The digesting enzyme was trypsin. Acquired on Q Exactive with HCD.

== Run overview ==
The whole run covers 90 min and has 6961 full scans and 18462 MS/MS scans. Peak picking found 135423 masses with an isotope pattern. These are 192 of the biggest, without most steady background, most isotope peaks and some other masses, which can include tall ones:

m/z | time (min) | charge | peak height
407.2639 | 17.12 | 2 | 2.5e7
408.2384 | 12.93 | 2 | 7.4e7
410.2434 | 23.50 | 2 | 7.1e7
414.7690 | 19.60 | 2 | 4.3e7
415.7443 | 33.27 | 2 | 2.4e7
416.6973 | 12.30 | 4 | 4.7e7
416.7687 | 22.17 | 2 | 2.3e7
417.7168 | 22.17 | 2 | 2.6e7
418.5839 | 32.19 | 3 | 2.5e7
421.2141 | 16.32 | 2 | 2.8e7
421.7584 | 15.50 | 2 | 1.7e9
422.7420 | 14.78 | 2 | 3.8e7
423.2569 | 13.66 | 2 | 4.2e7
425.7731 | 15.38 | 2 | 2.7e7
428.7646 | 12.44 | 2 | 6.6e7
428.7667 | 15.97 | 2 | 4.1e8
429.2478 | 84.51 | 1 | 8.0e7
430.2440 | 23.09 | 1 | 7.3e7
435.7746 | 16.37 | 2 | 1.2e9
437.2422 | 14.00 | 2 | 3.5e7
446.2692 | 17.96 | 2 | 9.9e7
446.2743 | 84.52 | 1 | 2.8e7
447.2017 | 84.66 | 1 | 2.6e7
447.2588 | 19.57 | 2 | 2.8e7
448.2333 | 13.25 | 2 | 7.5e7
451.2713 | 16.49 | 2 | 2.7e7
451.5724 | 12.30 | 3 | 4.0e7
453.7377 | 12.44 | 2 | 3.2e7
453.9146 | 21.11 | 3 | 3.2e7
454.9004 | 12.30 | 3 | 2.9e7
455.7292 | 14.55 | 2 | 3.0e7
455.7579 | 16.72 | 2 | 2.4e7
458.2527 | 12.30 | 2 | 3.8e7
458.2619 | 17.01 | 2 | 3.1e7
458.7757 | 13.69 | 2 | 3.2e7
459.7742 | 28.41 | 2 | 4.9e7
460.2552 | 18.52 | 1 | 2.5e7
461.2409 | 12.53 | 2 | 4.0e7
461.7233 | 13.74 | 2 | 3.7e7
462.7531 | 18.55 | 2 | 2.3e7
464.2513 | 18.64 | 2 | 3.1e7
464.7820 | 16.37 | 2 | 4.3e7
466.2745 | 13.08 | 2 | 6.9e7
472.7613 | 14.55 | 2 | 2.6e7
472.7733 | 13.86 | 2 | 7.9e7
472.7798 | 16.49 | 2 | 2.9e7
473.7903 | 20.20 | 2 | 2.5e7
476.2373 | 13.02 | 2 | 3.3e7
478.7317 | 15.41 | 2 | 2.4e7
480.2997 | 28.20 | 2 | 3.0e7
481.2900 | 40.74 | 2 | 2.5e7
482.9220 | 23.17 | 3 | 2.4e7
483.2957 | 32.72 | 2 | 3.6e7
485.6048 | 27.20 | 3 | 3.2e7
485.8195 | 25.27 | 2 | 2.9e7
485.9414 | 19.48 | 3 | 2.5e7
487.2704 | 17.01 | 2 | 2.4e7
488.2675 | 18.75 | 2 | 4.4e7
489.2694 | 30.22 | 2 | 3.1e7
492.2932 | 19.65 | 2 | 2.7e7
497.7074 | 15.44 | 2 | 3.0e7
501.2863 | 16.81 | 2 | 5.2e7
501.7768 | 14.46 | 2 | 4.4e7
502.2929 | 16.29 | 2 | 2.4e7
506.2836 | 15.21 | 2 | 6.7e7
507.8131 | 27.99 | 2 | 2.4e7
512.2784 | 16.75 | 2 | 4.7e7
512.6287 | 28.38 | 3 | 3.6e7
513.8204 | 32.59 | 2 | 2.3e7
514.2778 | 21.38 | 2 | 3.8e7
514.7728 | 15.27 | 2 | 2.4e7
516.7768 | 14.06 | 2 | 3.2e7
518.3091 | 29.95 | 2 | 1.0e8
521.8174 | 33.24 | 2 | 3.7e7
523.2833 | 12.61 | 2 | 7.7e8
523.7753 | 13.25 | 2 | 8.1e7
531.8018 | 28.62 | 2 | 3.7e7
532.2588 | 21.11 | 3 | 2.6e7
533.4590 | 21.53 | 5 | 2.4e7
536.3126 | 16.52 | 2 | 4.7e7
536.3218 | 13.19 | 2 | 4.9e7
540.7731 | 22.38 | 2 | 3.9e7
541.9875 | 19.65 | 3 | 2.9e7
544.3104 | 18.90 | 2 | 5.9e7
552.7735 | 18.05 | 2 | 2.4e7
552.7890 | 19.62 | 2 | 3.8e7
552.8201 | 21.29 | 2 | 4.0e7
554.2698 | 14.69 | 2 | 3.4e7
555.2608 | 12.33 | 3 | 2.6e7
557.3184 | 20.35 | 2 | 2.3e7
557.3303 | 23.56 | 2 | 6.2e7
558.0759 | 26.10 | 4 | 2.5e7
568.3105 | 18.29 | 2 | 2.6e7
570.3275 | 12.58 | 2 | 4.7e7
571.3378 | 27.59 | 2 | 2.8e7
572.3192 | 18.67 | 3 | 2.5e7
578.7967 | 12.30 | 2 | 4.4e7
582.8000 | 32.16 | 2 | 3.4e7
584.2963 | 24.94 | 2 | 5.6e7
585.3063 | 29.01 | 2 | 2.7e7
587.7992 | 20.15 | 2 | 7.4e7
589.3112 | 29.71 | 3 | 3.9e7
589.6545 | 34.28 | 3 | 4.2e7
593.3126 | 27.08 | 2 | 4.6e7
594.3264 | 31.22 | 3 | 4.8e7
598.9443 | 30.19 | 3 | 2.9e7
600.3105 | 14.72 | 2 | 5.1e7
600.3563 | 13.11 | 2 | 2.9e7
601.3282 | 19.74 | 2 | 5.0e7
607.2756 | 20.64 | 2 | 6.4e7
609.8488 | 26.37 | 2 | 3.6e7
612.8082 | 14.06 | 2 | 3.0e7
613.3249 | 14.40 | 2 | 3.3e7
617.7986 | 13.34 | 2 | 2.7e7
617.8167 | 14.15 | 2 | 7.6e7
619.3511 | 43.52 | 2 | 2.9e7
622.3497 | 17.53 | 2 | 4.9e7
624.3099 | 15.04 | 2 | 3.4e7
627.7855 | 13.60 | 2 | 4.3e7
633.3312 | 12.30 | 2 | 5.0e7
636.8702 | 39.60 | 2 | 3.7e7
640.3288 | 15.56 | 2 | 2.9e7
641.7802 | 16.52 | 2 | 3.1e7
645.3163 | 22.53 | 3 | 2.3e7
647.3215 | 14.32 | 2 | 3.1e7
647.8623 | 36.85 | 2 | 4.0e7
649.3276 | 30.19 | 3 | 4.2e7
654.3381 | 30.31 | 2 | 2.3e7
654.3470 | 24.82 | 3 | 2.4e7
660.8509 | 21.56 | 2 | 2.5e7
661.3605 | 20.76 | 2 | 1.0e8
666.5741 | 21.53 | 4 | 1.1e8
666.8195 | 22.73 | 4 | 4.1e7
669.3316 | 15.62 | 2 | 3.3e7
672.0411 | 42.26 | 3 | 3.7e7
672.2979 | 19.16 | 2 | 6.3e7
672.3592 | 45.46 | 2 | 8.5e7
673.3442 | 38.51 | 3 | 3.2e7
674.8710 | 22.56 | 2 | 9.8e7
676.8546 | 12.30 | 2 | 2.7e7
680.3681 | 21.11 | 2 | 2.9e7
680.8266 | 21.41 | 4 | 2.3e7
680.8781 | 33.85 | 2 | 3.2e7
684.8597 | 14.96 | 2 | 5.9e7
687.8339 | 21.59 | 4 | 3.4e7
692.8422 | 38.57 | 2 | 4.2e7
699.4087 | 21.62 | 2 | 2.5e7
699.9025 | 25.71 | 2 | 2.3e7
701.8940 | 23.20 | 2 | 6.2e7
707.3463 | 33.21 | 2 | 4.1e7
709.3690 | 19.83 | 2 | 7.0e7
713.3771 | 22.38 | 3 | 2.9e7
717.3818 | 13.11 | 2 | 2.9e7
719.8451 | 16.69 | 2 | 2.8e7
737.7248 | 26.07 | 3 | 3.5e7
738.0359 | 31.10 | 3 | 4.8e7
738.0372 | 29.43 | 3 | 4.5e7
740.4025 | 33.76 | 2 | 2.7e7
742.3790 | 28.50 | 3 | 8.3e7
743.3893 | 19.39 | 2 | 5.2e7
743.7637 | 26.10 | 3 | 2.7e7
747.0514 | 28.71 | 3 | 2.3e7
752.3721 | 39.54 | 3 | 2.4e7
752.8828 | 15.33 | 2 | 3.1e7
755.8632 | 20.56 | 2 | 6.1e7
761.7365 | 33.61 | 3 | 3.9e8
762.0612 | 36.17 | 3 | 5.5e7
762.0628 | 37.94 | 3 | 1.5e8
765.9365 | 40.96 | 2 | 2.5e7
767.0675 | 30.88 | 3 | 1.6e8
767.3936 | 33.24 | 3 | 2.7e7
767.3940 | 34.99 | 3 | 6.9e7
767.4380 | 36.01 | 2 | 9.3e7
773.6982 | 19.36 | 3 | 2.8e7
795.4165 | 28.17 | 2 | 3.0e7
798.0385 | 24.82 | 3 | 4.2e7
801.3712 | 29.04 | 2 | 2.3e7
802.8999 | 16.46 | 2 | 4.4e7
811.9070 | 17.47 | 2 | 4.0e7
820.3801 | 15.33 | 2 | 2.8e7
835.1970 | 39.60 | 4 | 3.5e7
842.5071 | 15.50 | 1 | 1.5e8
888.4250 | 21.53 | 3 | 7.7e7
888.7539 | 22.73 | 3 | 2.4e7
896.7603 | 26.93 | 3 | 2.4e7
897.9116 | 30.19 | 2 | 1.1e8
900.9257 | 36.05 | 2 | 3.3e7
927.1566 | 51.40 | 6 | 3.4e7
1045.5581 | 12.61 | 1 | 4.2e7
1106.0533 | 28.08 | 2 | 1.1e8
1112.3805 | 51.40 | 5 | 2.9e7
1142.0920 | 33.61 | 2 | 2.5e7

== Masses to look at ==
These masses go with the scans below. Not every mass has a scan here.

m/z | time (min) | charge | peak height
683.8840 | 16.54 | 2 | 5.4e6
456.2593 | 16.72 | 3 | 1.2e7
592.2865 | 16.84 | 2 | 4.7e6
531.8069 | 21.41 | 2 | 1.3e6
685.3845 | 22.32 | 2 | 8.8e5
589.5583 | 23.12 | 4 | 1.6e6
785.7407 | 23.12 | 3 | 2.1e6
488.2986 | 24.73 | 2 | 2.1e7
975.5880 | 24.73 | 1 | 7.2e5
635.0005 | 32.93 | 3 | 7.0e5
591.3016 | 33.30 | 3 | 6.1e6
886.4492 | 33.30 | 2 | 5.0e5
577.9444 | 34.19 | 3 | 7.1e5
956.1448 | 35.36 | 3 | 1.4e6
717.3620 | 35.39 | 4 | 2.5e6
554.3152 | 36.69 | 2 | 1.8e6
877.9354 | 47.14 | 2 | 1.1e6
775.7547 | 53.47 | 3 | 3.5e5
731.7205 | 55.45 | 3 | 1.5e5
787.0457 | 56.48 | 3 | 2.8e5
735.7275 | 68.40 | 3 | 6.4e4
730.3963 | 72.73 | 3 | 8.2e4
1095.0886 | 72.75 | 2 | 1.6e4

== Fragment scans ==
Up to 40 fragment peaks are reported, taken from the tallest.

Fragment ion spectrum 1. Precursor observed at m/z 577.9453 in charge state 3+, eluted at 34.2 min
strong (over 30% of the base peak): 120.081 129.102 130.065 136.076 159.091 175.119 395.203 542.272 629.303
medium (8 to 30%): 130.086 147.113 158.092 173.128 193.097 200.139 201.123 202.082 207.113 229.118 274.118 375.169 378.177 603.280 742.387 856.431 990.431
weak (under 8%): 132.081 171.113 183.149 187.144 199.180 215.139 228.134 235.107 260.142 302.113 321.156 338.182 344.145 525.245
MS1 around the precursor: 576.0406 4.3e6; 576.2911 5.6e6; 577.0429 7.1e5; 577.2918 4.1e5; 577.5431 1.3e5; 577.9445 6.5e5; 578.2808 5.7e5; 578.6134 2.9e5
Match: MKDLDWSNLSFGYR
Confidence in the match: high, 98%
Explained peaks: {"y_1": 175.119, "y_2": 338.182, "y_3": 395.203, "y_4": 542.272, "y_5": 629.303, "y_6": 742.387, "y_7": 856.431, "b_2": 260.142, "b_3": 375.169, "b_5": 603.280, "b_8": 990.431, "y_1-NH3": 158.092, "y_2-NH3": 321.156, "y_3-NH3": 378.177, "y_4-NH3": 525.245, "internal LS-CO": 173.128, "internal NL-CO": 200.139, "internal LS": 201.123, "internal SN": 202.082, "internal SF-CO": 207.113, "internal NL": 228.134, "internal DL": 229.118, "internal SF": 235.107, "internal WS": 274.118, "internal DW": 302.113, "internal DLD": 344.145, "imm(F)": 120.081, "imm(Y)": 136.076, "imm(W)": 159.091}

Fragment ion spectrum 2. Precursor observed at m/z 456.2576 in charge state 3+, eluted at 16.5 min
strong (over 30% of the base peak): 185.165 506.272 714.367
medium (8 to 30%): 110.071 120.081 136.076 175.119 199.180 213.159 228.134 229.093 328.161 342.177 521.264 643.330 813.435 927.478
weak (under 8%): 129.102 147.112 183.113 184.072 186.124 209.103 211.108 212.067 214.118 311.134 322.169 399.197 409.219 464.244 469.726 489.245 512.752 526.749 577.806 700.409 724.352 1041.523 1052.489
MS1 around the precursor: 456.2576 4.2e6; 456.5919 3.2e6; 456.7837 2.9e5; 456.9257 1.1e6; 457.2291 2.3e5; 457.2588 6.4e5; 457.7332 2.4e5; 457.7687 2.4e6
Match: VIINNVAHPSFR
Confidence in the match: high, 99%
Explained peaks: {"y_1": 175.119, "y_3": 409.219, "y_4": 506.272, "y_5": 643.330, "y_5²⁺": 322.169, "y_6": 714.367, "y_7": 813.435, "y_8": 927.478, "y_8²⁺": 464.244, "y_9": 1041.523, "y_9²⁺": 521.264, "y_10²⁺": 577.806, "b_2": 213.159, "y_4-NH3": 489.245, "y_9-NH3²⁺": 512.752, "a_2": 185.165, "internal NV-CO": 186.124, "internal AH": 209.103, "internal NV": 214.118, "internal IN": 228.134, "internal NN": 229.093, "internal NNV": 328.161, "internal INN": 342.177, "internal NNVA": 399.197, "imm(H)": 110.071, "imm(F)": 120.081}

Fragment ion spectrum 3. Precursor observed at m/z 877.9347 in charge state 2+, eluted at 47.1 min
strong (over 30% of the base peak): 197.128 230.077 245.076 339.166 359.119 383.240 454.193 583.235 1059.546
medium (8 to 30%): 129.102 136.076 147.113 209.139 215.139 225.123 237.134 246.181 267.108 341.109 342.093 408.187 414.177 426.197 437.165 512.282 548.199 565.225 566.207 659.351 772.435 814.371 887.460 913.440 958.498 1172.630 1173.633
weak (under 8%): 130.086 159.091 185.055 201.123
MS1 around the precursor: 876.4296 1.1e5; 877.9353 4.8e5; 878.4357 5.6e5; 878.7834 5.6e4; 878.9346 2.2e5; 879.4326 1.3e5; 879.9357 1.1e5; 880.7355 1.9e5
Match: (pyro)-QINDEITADIFEHVK
Confidence in the match: high, 99%
Explained peaks: {"y_1": 147.113, "y_2": 246.181, "y_3": 383.240, "y_4": 512.282, "y_5": 659.351, "y_6": 772.435, "y_7": 887.460, "y_8": 958.498, "y_9": 1059.546, "y_10": 1172.630, "b_2": 225.123, "b_3": 339.166, "b_4": 454.193, "b_5": 583.235, "y_1-H2O": 129.102, "y_1-NH3": 130.086, "b_4-NH3": 437.165, "b_5-H2O": 565.225, "b_5-NH3": 566.207, "a_2": 197.128, "a_4": 426.197, "internal HV-CO": 209.139, "internal IT": 215.139, "internal ND": 230.077, "internal HV": 237.134, "internal DE": 245.076, "internal EH": 267.108, "internal NDE-H2O": 341.109, "internal NDE": 359.119, "internal FEH": 414.177, "y_10 M+1": 1173.633}

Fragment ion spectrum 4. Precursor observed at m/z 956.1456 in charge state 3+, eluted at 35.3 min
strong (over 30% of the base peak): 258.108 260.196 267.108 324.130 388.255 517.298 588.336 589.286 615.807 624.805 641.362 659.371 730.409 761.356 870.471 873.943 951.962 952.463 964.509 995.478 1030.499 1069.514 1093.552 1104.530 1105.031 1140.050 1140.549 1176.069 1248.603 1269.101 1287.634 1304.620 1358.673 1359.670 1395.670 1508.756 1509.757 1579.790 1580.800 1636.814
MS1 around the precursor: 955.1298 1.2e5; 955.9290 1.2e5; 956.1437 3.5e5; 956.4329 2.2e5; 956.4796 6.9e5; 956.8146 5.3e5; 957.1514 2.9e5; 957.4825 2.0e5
Match: LLREETQC(cam)FAFLAGHESFAAAEGAIK
Confidence in the match: high, 99%
Explained peaks: {"y_2": 260.196, "y_4": 388.255, "y_5": 517.298, "y_6": 588.336, "y_7": 659.371, "y_8": 730.409, "y_10": 964.509, "y_11": 1093.552, "y_12²⁺": 615.807, "y_13": 1287.634, "y_14": 1358.673, "b_5": 641.362, "b_7": 870.471, "b_8": 1030.499, "b_9²⁺": 589.286, "b_10": 1248.603, "b_10²⁺": 624.805, "b_11": 1395.670, "b_12": 1508.756, "b_13": 1579.790, "b_14": 1636.814, "b_16²⁺": 951.962, "b_17²⁺": 995.478, "b_19²⁺": 1104.530, "b_20²⁺": 1140.050, "y_21-NH3²⁺": 1105.031, "internal AEG": 258.108, "internal HE": 267.108, "internal GHE": 324.130, "b_16²⁺ M+1": 952.463, "b_20²⁺ M+1": 1140.549, "y_14 M+1": 1359.670, "b_12 M+1": 1509.757, "b_13 M+1": 1580.800}

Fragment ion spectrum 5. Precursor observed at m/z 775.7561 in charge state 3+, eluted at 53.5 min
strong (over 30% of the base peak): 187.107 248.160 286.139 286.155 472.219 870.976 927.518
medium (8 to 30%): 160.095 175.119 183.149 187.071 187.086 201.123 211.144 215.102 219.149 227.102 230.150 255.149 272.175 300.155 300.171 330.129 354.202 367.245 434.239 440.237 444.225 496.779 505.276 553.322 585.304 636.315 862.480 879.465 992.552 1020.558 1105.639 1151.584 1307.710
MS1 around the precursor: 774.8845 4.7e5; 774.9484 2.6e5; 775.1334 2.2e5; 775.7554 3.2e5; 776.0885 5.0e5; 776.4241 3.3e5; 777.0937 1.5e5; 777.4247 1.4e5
Match: no reliable match

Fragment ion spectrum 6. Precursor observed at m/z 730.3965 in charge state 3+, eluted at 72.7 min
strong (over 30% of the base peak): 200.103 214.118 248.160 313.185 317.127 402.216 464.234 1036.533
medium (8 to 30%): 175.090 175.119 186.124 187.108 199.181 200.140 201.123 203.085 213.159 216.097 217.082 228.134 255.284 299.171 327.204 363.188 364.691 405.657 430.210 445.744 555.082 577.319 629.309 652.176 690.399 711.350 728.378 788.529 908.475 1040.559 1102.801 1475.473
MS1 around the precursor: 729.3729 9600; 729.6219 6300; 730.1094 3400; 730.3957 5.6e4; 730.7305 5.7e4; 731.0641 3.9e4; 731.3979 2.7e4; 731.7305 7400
Match: MANIAQVVNVLQSMILTDTK
Confidence in the match: high, 99%
Explained peaks: {"y_2": 248.160, "y_3": 363.188, "y_4": 464.234, "y_5": 577.319, "y_6": 690.399, "y_8": 908.475, "y_9": 1036.533, "b_2": 203.085, "b_3": 317.127, "b_4": 430.210, "b_6": 629.309, "b_7": 728.378, "b_10": 1040.559, "y_7-H2O²⁺": 402.216, "b_7-NH3": 711.350, "a_2": 175.090, "internal VN-CO": 186.124, "internal AQ": 200.103, "internal NI-CO": 200.140, "internal VL": 213.159, "internal VN": 214.118, "internal QS": 216.097, "internal TD": 217.082, "internal NI": 228.134, "internal ANI": 299.171, "internal IAQ": 313.185, "internal QVV": 327.204}

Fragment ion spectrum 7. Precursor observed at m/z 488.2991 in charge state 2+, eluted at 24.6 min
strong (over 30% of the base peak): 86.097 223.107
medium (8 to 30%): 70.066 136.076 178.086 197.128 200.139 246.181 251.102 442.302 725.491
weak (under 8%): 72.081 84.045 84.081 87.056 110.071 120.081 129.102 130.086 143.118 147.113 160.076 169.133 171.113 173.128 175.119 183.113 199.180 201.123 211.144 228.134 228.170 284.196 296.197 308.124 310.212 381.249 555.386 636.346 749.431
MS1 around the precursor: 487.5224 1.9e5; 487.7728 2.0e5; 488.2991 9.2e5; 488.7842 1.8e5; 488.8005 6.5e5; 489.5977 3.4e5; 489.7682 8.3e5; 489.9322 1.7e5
Match: SYGILPVVK
Confidence in the match: high, 99%
Explained peaks: {"y_1": 147.113, "y_2": 246.181, "y_4": 442.302, "y_5": 555.386, "y_7": 725.491, "b_2": 251.102, "b_3": 308.124, "y_1-H2O": 129.102, "y_1-NH3": 130.086, "y_2-H2O": 228.170, "a_2": 223.107, "internal GI-CO": 143.118, "internal PV-CO": 169.133, "internal GI": 171.113, "internal PV": 197.128, "internal LP": 211.144, "internal GIL": 284.196, "internal PVV": 296.197, "internal LPV": 310.212, "internal GILP": 381.249, "imm(P)": 70.066, "imm(V)": 72.081, "imm(K-NH3)": 84.081, "imm(L/I)": 86.097, "imm(Y)": 136.076}

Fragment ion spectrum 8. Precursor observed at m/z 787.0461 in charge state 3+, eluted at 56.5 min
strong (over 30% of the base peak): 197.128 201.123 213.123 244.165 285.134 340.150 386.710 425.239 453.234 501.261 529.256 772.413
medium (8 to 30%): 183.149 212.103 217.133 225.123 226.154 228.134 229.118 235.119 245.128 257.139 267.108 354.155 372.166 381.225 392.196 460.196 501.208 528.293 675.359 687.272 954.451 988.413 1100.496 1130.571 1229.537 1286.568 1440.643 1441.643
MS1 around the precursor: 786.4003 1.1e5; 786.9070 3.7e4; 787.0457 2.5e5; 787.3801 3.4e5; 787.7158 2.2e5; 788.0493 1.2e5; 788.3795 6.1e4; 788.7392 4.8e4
Match: (pyro)-QLDLFSFHEEGPGFPFFHPK
Confidence in the match: high, 99%
Explained peaks: {"y_2": 244.165, "y_3": 381.225, "y_4": 528.293, "y_5": 675.359, "y_6": 772.413, "y_6²⁺": 386.710, "y_10": 1130.571, "b_2": 225.123, "b_3": 340.150, "b_4": 453.234, "b_9": 1100.496, "b_10": 1229.537, "b_11": 1286.568, "b_13": 1440.643, "y_2-H2O": 226.154, "a_2": 197.128, "a_4": 425.239, "internal LD-CO": 201.123, "internal GPG": 212.103, "internal FP-CO": 217.133, "internal LD": 229.118, "internal HP": 235.119, "internal FP": 245.128, "internal FH-CO": 257.139, "internal HE": 267.108, "internal FH": 285.134, "internal SFH-H2O": 354.155, "internal SFH": 372.166, "internal FPF": 392.196, "internal SFHE": 501.208, "internal PFFH": 529.256, "b_13 M+1": 1441.643}

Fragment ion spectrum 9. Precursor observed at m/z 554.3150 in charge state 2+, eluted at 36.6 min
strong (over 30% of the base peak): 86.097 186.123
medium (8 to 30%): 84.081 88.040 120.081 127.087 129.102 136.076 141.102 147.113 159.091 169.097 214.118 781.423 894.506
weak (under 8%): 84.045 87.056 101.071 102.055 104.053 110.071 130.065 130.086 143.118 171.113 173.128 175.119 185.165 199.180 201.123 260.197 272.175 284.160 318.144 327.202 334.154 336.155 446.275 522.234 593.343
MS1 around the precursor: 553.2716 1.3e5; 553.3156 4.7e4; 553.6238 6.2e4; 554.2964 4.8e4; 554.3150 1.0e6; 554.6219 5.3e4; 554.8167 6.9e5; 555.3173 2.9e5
Match: NVISTFWLK
Confidence in the match: high, 99%
Explained peaks: {"y_1": 147.113, "y_2": 260.197, "y_3": 446.275, "y_4": 593.343, "y_6": 781.423, "y_7": 894.506, "b_2": 214.118, "b_3": 327.202, "y_1-H2O": 129.102, "y_1-NH3": 130.086, "a_1": 87.056, "a_2": 186.123, "internal IS-CO": 173.128, "internal IS": 201.123, "internal STF-H2O": 318.144, "internal FW": 334.154, "internal STF": 336.155, "internal STFW": 522.234, "imm(K-NH3)": 84.081, "imm(L/I)": 86.097, "imm(F)": 120.081, "imm(W)": 159.091}

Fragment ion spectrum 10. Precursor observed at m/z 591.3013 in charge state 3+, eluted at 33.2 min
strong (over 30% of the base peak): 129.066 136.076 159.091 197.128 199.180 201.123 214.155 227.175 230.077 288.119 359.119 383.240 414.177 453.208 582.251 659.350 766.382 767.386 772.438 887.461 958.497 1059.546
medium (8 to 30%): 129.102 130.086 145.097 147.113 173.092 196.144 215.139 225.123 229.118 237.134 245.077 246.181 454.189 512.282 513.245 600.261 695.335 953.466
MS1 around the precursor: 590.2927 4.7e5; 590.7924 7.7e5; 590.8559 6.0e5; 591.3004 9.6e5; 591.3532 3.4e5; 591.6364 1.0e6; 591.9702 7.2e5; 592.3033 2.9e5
Relative to scan 3, the neutral mass is about 17.03 Da heavier. Recurring here: that scan's y_2, y_3, y_4, y_5, y_6, y_7, y_8 and y_9. Moved by the same mass: that scan's b_5 to 600.261.
Match: QINDEITADIFEHVK
Confidence in the match: high, 99%
Explained peaks: {"y_1": 147.113, "y_2": 246.181, "y_3": 383.240, "y_4": 512.282, "y_5": 659.350, "y_6": 772.438, "y_7": 887.461, "y_8": 958.497, "y_9": 1059.546, "b_5": 600.261, "y_1-H2O": 129.102, "y_1-NH3": 130.086, "b_2-NH3": 225.123, "b_4-H2O": 453.208, "b_4-NH3": 454.189, "b_5-H2O": 582.251, "b_6-H2O": 695.335, "a_2": 214.155, "internal TA-CO": 145.097, "internal TA": 173.092, "internal IT-H2O": 197.128, "internal DI-CO": 201.123, "internal IT": 215.139, "internal DI": 229.118, "internal ND": 230.077, "internal HV": 237.134, "internal DE": 245.077, "internal TAD": 288.119, "internal NDE": 359.119, "internal FEH": 414.177, "internal FEHV": 513.245}

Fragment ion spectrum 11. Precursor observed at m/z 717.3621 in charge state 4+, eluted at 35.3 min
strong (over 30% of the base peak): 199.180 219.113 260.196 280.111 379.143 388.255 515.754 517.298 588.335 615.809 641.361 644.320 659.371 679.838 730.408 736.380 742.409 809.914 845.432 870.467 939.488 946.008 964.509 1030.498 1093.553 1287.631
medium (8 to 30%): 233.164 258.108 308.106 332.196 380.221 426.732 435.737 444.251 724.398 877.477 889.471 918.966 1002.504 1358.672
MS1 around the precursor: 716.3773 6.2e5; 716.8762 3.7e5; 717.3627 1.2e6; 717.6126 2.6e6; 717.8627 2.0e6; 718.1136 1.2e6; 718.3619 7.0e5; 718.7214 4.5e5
The same neutral mass as scan 4, at another charge and at about the same time. Recurring here: scan 4's y_6, y_7, y_8, y_10, y_11, y_12²⁺, y_13 and y_14.
Match: LLREETQC(cam)FAFLAGHESFAAAEGAIK
Confidence in the match: high, 99%
Explained peaks: {"y_2": 260.196, "y_4": 388.255, "y_5": 517.298, "y_6": 588.335, "y_7": 659.371, "y_8": 730.408, "y_9": 877.477, "y_10": 964.509, "y_11": 1093.553, "y_12²⁺": 615.809, "y_13": 1287.631, "y_13²⁺": 644.320, "y_14": 1358.672, "y_14²⁺": 679.838, "y_15²⁺": 736.380, "y_16²⁺": 809.914, "y_17²⁺": 845.432, "y_18²⁺": 918.966, "b_5": 641.361, "b_6": 742.409, "b_7": 870.467, "b_7²⁺": 435.737, "b_8": 1030.498, "b_8²⁺": 515.754, "b_6-H2O": 724.398, "b_7-H2O²⁺": 426.732, "a_2": 199.180, "a_8": 1002.504, "internal FA": 219.113, "internal AEG": 258.108, "internal C(cam)F-CO": 280.111, "internal C(cam)F": 308.106, "internal AFL": 332.196, "internal C(cam)FA": 379.143}

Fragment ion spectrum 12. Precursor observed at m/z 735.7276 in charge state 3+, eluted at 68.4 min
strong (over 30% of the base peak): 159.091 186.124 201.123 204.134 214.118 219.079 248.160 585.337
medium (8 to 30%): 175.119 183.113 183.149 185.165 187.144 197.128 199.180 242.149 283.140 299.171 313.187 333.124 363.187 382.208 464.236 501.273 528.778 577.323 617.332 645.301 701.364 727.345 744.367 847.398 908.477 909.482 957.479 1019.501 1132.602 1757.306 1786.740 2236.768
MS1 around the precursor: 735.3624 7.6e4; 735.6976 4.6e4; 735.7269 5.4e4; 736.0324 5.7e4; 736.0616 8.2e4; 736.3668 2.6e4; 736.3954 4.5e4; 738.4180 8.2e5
Against scan 6, the neutral mass is about 15.99 Da heavier. Recurring here: that scan's y_2, y_3, y_4, y_5 and y_8. Shifted by that mass: scan 6's b_2 to 219.079, b_3 to 333.124, b_6 to 645.301, b_7 to 744.367.
Match: M(ox)ANIAQVVNVLQSMILTDTK
Confidence in the match: high, 99%
Explained peaks: {"y_2": 248.160, "y_3": 363.187, "y_4": 464.236, "y_5": 577.323, "y_8": 908.477, "b_2": 219.079, "b_3": 333.124, "b_6": 645.301, "b_7": 744.367, "b_9": 957.479, "y_9-NH3": 1019.501, "y_10-NH3": 1132.602, "b_4-CH4SO": 382.208, "b_7-NH3": 727.345, "internal ANI": 299.171, "internal IAQ": 313.187}

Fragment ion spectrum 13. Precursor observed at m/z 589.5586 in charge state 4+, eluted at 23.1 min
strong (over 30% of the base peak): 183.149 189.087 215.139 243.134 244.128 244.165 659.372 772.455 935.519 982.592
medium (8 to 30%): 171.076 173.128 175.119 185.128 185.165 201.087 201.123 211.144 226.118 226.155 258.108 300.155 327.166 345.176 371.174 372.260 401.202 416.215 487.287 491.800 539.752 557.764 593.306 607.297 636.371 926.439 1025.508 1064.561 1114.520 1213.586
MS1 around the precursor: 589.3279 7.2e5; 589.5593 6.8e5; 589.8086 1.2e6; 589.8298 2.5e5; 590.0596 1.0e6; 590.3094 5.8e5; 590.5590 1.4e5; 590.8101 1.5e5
Match: TSSLQSHMLEVC(cam)PLIATDKPK
Confidence in the match: high, 99%
Explained peaks: {"y_2": 244.165, "y_3": 372.260, "y_4": 487.287, "y_6": 659.372, "y_7": 772.455, "y_9": 982.592, "y_9²⁺": 491.800, "b_2": 189.087, "b_10": 1114.520, "b_10²⁺": 557.764, "b_11": 1213.586, "b_11²⁺": 607.297, "y_2-H2O": 226.155, "b_2-H2O": 171.076, "b_3-H2O": 258.108, "internal SL-CO": 173.128, "internal PL-CO": 183.149, "internal IA": 185.128, "internal SL": 201.123, "internal PL": 211.144, "internal LE-CO": 215.139, "internal LE": 243.134, "internal DK": 244.128, "internal TDK-H2O": 327.166, "internal TDK": 345.176, "internal C(cam)PL": 371.174, "internal IATD": 401.202, "internal SSLQ": 416.215}

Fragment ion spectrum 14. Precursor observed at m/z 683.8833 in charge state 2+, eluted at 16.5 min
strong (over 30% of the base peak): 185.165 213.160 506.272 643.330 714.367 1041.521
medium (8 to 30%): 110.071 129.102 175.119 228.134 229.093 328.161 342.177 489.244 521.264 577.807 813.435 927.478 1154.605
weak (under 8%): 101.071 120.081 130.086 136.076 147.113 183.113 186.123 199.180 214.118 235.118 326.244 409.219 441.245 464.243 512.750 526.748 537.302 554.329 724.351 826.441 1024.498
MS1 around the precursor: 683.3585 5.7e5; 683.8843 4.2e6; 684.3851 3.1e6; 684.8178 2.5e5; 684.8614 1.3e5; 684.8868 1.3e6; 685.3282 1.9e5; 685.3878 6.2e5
Same neutral mass as scan 2, at another charge and at about the same time. Recurring here: scan 2's y_5, y_6, y_7, y_8, y_8²⁺, y_9, y_9²⁺ and y_10²⁺.
Match: VIINNVAHPSFR
Confidence in the match: high, 99%
Explained peaks: {"y_1": 175.119, "y_3": 409.219, "y_4": 506.272, "y_5": 643.330, "y_6": 714.367, "y_7": 813.435, "y_8": 927.478, "y_8²⁺": 464.243, "y_9": 1041.521, "y_9²⁺": 521.264, "y_10": 1154.605, "y_10²⁺": 577.807, "b_2": 213.160, "b_3": 326.244, "b_5": 554.329, "y_4-NH3": 489.244, "y_9-NH3": 1024.498, "y_9-NH3²⁺": 512.750, "b_5-NH3": 537.302, "a_2": 185.165, "internal NV-CO": 186.123, "internal NV": 214.118, "internal IN": 228.134, "internal NN": 229.093, "internal HP": 235.118, "internal NNV": 328.161, "internal INN": 342.177, "internal INNV": 441.245, "imm(H)": 110.071, "imm(F)": 120.081}

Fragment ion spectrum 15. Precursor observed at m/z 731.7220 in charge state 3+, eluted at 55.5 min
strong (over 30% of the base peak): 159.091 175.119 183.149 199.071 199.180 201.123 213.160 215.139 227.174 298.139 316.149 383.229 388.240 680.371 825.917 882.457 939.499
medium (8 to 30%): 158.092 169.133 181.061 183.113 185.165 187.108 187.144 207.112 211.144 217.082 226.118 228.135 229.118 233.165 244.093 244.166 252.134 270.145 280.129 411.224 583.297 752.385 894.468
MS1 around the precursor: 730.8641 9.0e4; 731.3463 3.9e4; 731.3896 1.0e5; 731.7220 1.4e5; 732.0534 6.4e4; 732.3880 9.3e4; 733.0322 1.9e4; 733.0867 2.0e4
Match: ESVLLFSSDLIASMVPDGRR picked at isotope +1
Confidence in the match: fairly high, 90%
Explained peaks: {"y_1": 175.119, "y_3": 388.240, "y_4²⁺": 252.134, "y_14²⁺": 752.385, "y_15²⁺": 825.917, "y_16²⁺": 882.457, "b_2": 217.082, "b_3": 316.149, "y_1-NH3": 158.092, "y_5-NH3": 583.297, "b_2-H2O": 199.071, "b_3-H2O": 298.139, "b_4-H2O": 411.224, "internal VL-CO": 185.165, "internal SV": 187.108, "internal LL-CO": 199.180, "internal DL-CO": 201.123, "internal VL": 213.160, "internal LL": 227.174, "internal DL": 229.118}

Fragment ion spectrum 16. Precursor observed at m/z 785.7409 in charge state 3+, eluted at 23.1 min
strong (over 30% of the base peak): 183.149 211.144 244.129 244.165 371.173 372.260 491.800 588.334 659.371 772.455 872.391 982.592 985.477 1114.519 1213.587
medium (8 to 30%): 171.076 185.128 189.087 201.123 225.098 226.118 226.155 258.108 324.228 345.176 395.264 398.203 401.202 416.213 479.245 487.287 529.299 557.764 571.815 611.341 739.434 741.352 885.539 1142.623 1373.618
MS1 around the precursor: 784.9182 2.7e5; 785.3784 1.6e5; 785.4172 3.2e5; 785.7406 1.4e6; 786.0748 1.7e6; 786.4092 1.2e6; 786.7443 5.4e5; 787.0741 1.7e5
Same neutral mass as scan 13, at another charge and at about the same time. Shared peaks include that scan's b_11, y_2, y_3, y_4, y_6, y_7, y_9 and y_9²⁺.
Match: TSSLQSHMLEVC(cam)PLIATDKPK
Confidence in the match: high, 99%
Explained peaks: {"y_2": 244.165, "y_3": 372.260, "y_4": 487.287, "y_5": 588.334, "y_6": 659.371, "y_7": 772.455, "y_8": 885.539, "y_9": 982.592, "y_9²⁺": 491.800, "y_10": 1142.623, "y_10²⁺": 571.815, "b_2": 189.087, "b_7": 741.352, "b_8": 872.391, "b_9": 985.477, "b_10": 1114.519, "b_10²⁺": 557.764, "b_11": 1213.587, "b_12": 1373.618, "y_2-H2O": 226.155, "b_2-H2O": 171.076, "b_3-H2O": 258.108, "internal PL-CO": 183.149, "internal IA": 185.128, "internal SL": 201.123, "internal PL": 211.144, "internal SH": 225.098, "internal DK": 244.129, "internal PLI": 324.228, "internal TDK": 345.176, "internal C(cam)PL": 371.173, "internal PLIA": 395.264, "internal IATD": 401.202, "internal SSLQ": 416.213, "internal PLIATD": 611.341}

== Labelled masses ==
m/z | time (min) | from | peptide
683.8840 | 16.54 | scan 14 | VIINNVAHPSFR
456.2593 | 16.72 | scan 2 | VIINNVAHPSFR
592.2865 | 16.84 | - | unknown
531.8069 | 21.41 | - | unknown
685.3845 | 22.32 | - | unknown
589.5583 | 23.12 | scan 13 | TSSLQSHMLEVC(cam)PLIATDKPK
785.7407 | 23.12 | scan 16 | TSSLQSHMLEVC(cam)PLIATDKPK
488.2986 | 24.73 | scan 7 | SYGILPVVK
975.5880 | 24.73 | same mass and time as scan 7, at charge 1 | SYGILPVVK
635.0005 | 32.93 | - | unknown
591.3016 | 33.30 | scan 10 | QINDEITADIFEHVK
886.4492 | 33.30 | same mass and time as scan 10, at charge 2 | QINDEITADIFEHVK
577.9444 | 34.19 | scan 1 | MKDLDWSNLSFGYR
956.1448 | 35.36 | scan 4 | LLREETQC(cam)FAFLAGHESFAAAEGAIK
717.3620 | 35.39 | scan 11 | LLREETQC(cam)FAFLAGHESFAAAEGAIK
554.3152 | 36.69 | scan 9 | NVISTFWLK
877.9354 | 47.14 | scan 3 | (pyro)-QINDEITADIFEHVK
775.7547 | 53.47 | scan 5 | unknown
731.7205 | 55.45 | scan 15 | ESVLLFSSDLIASMVPDGRR picked at isotope +1
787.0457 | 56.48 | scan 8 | (pyro)-QLDLFSFHEEGPGFPFFHPK
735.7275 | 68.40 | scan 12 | M(ox)ANIAQVVNVLQSMILTDTK
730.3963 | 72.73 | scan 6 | MANIAQVVNVLQSMILTDTK
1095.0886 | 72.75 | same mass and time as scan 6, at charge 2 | MANIAQVVNVLQSMILTDTK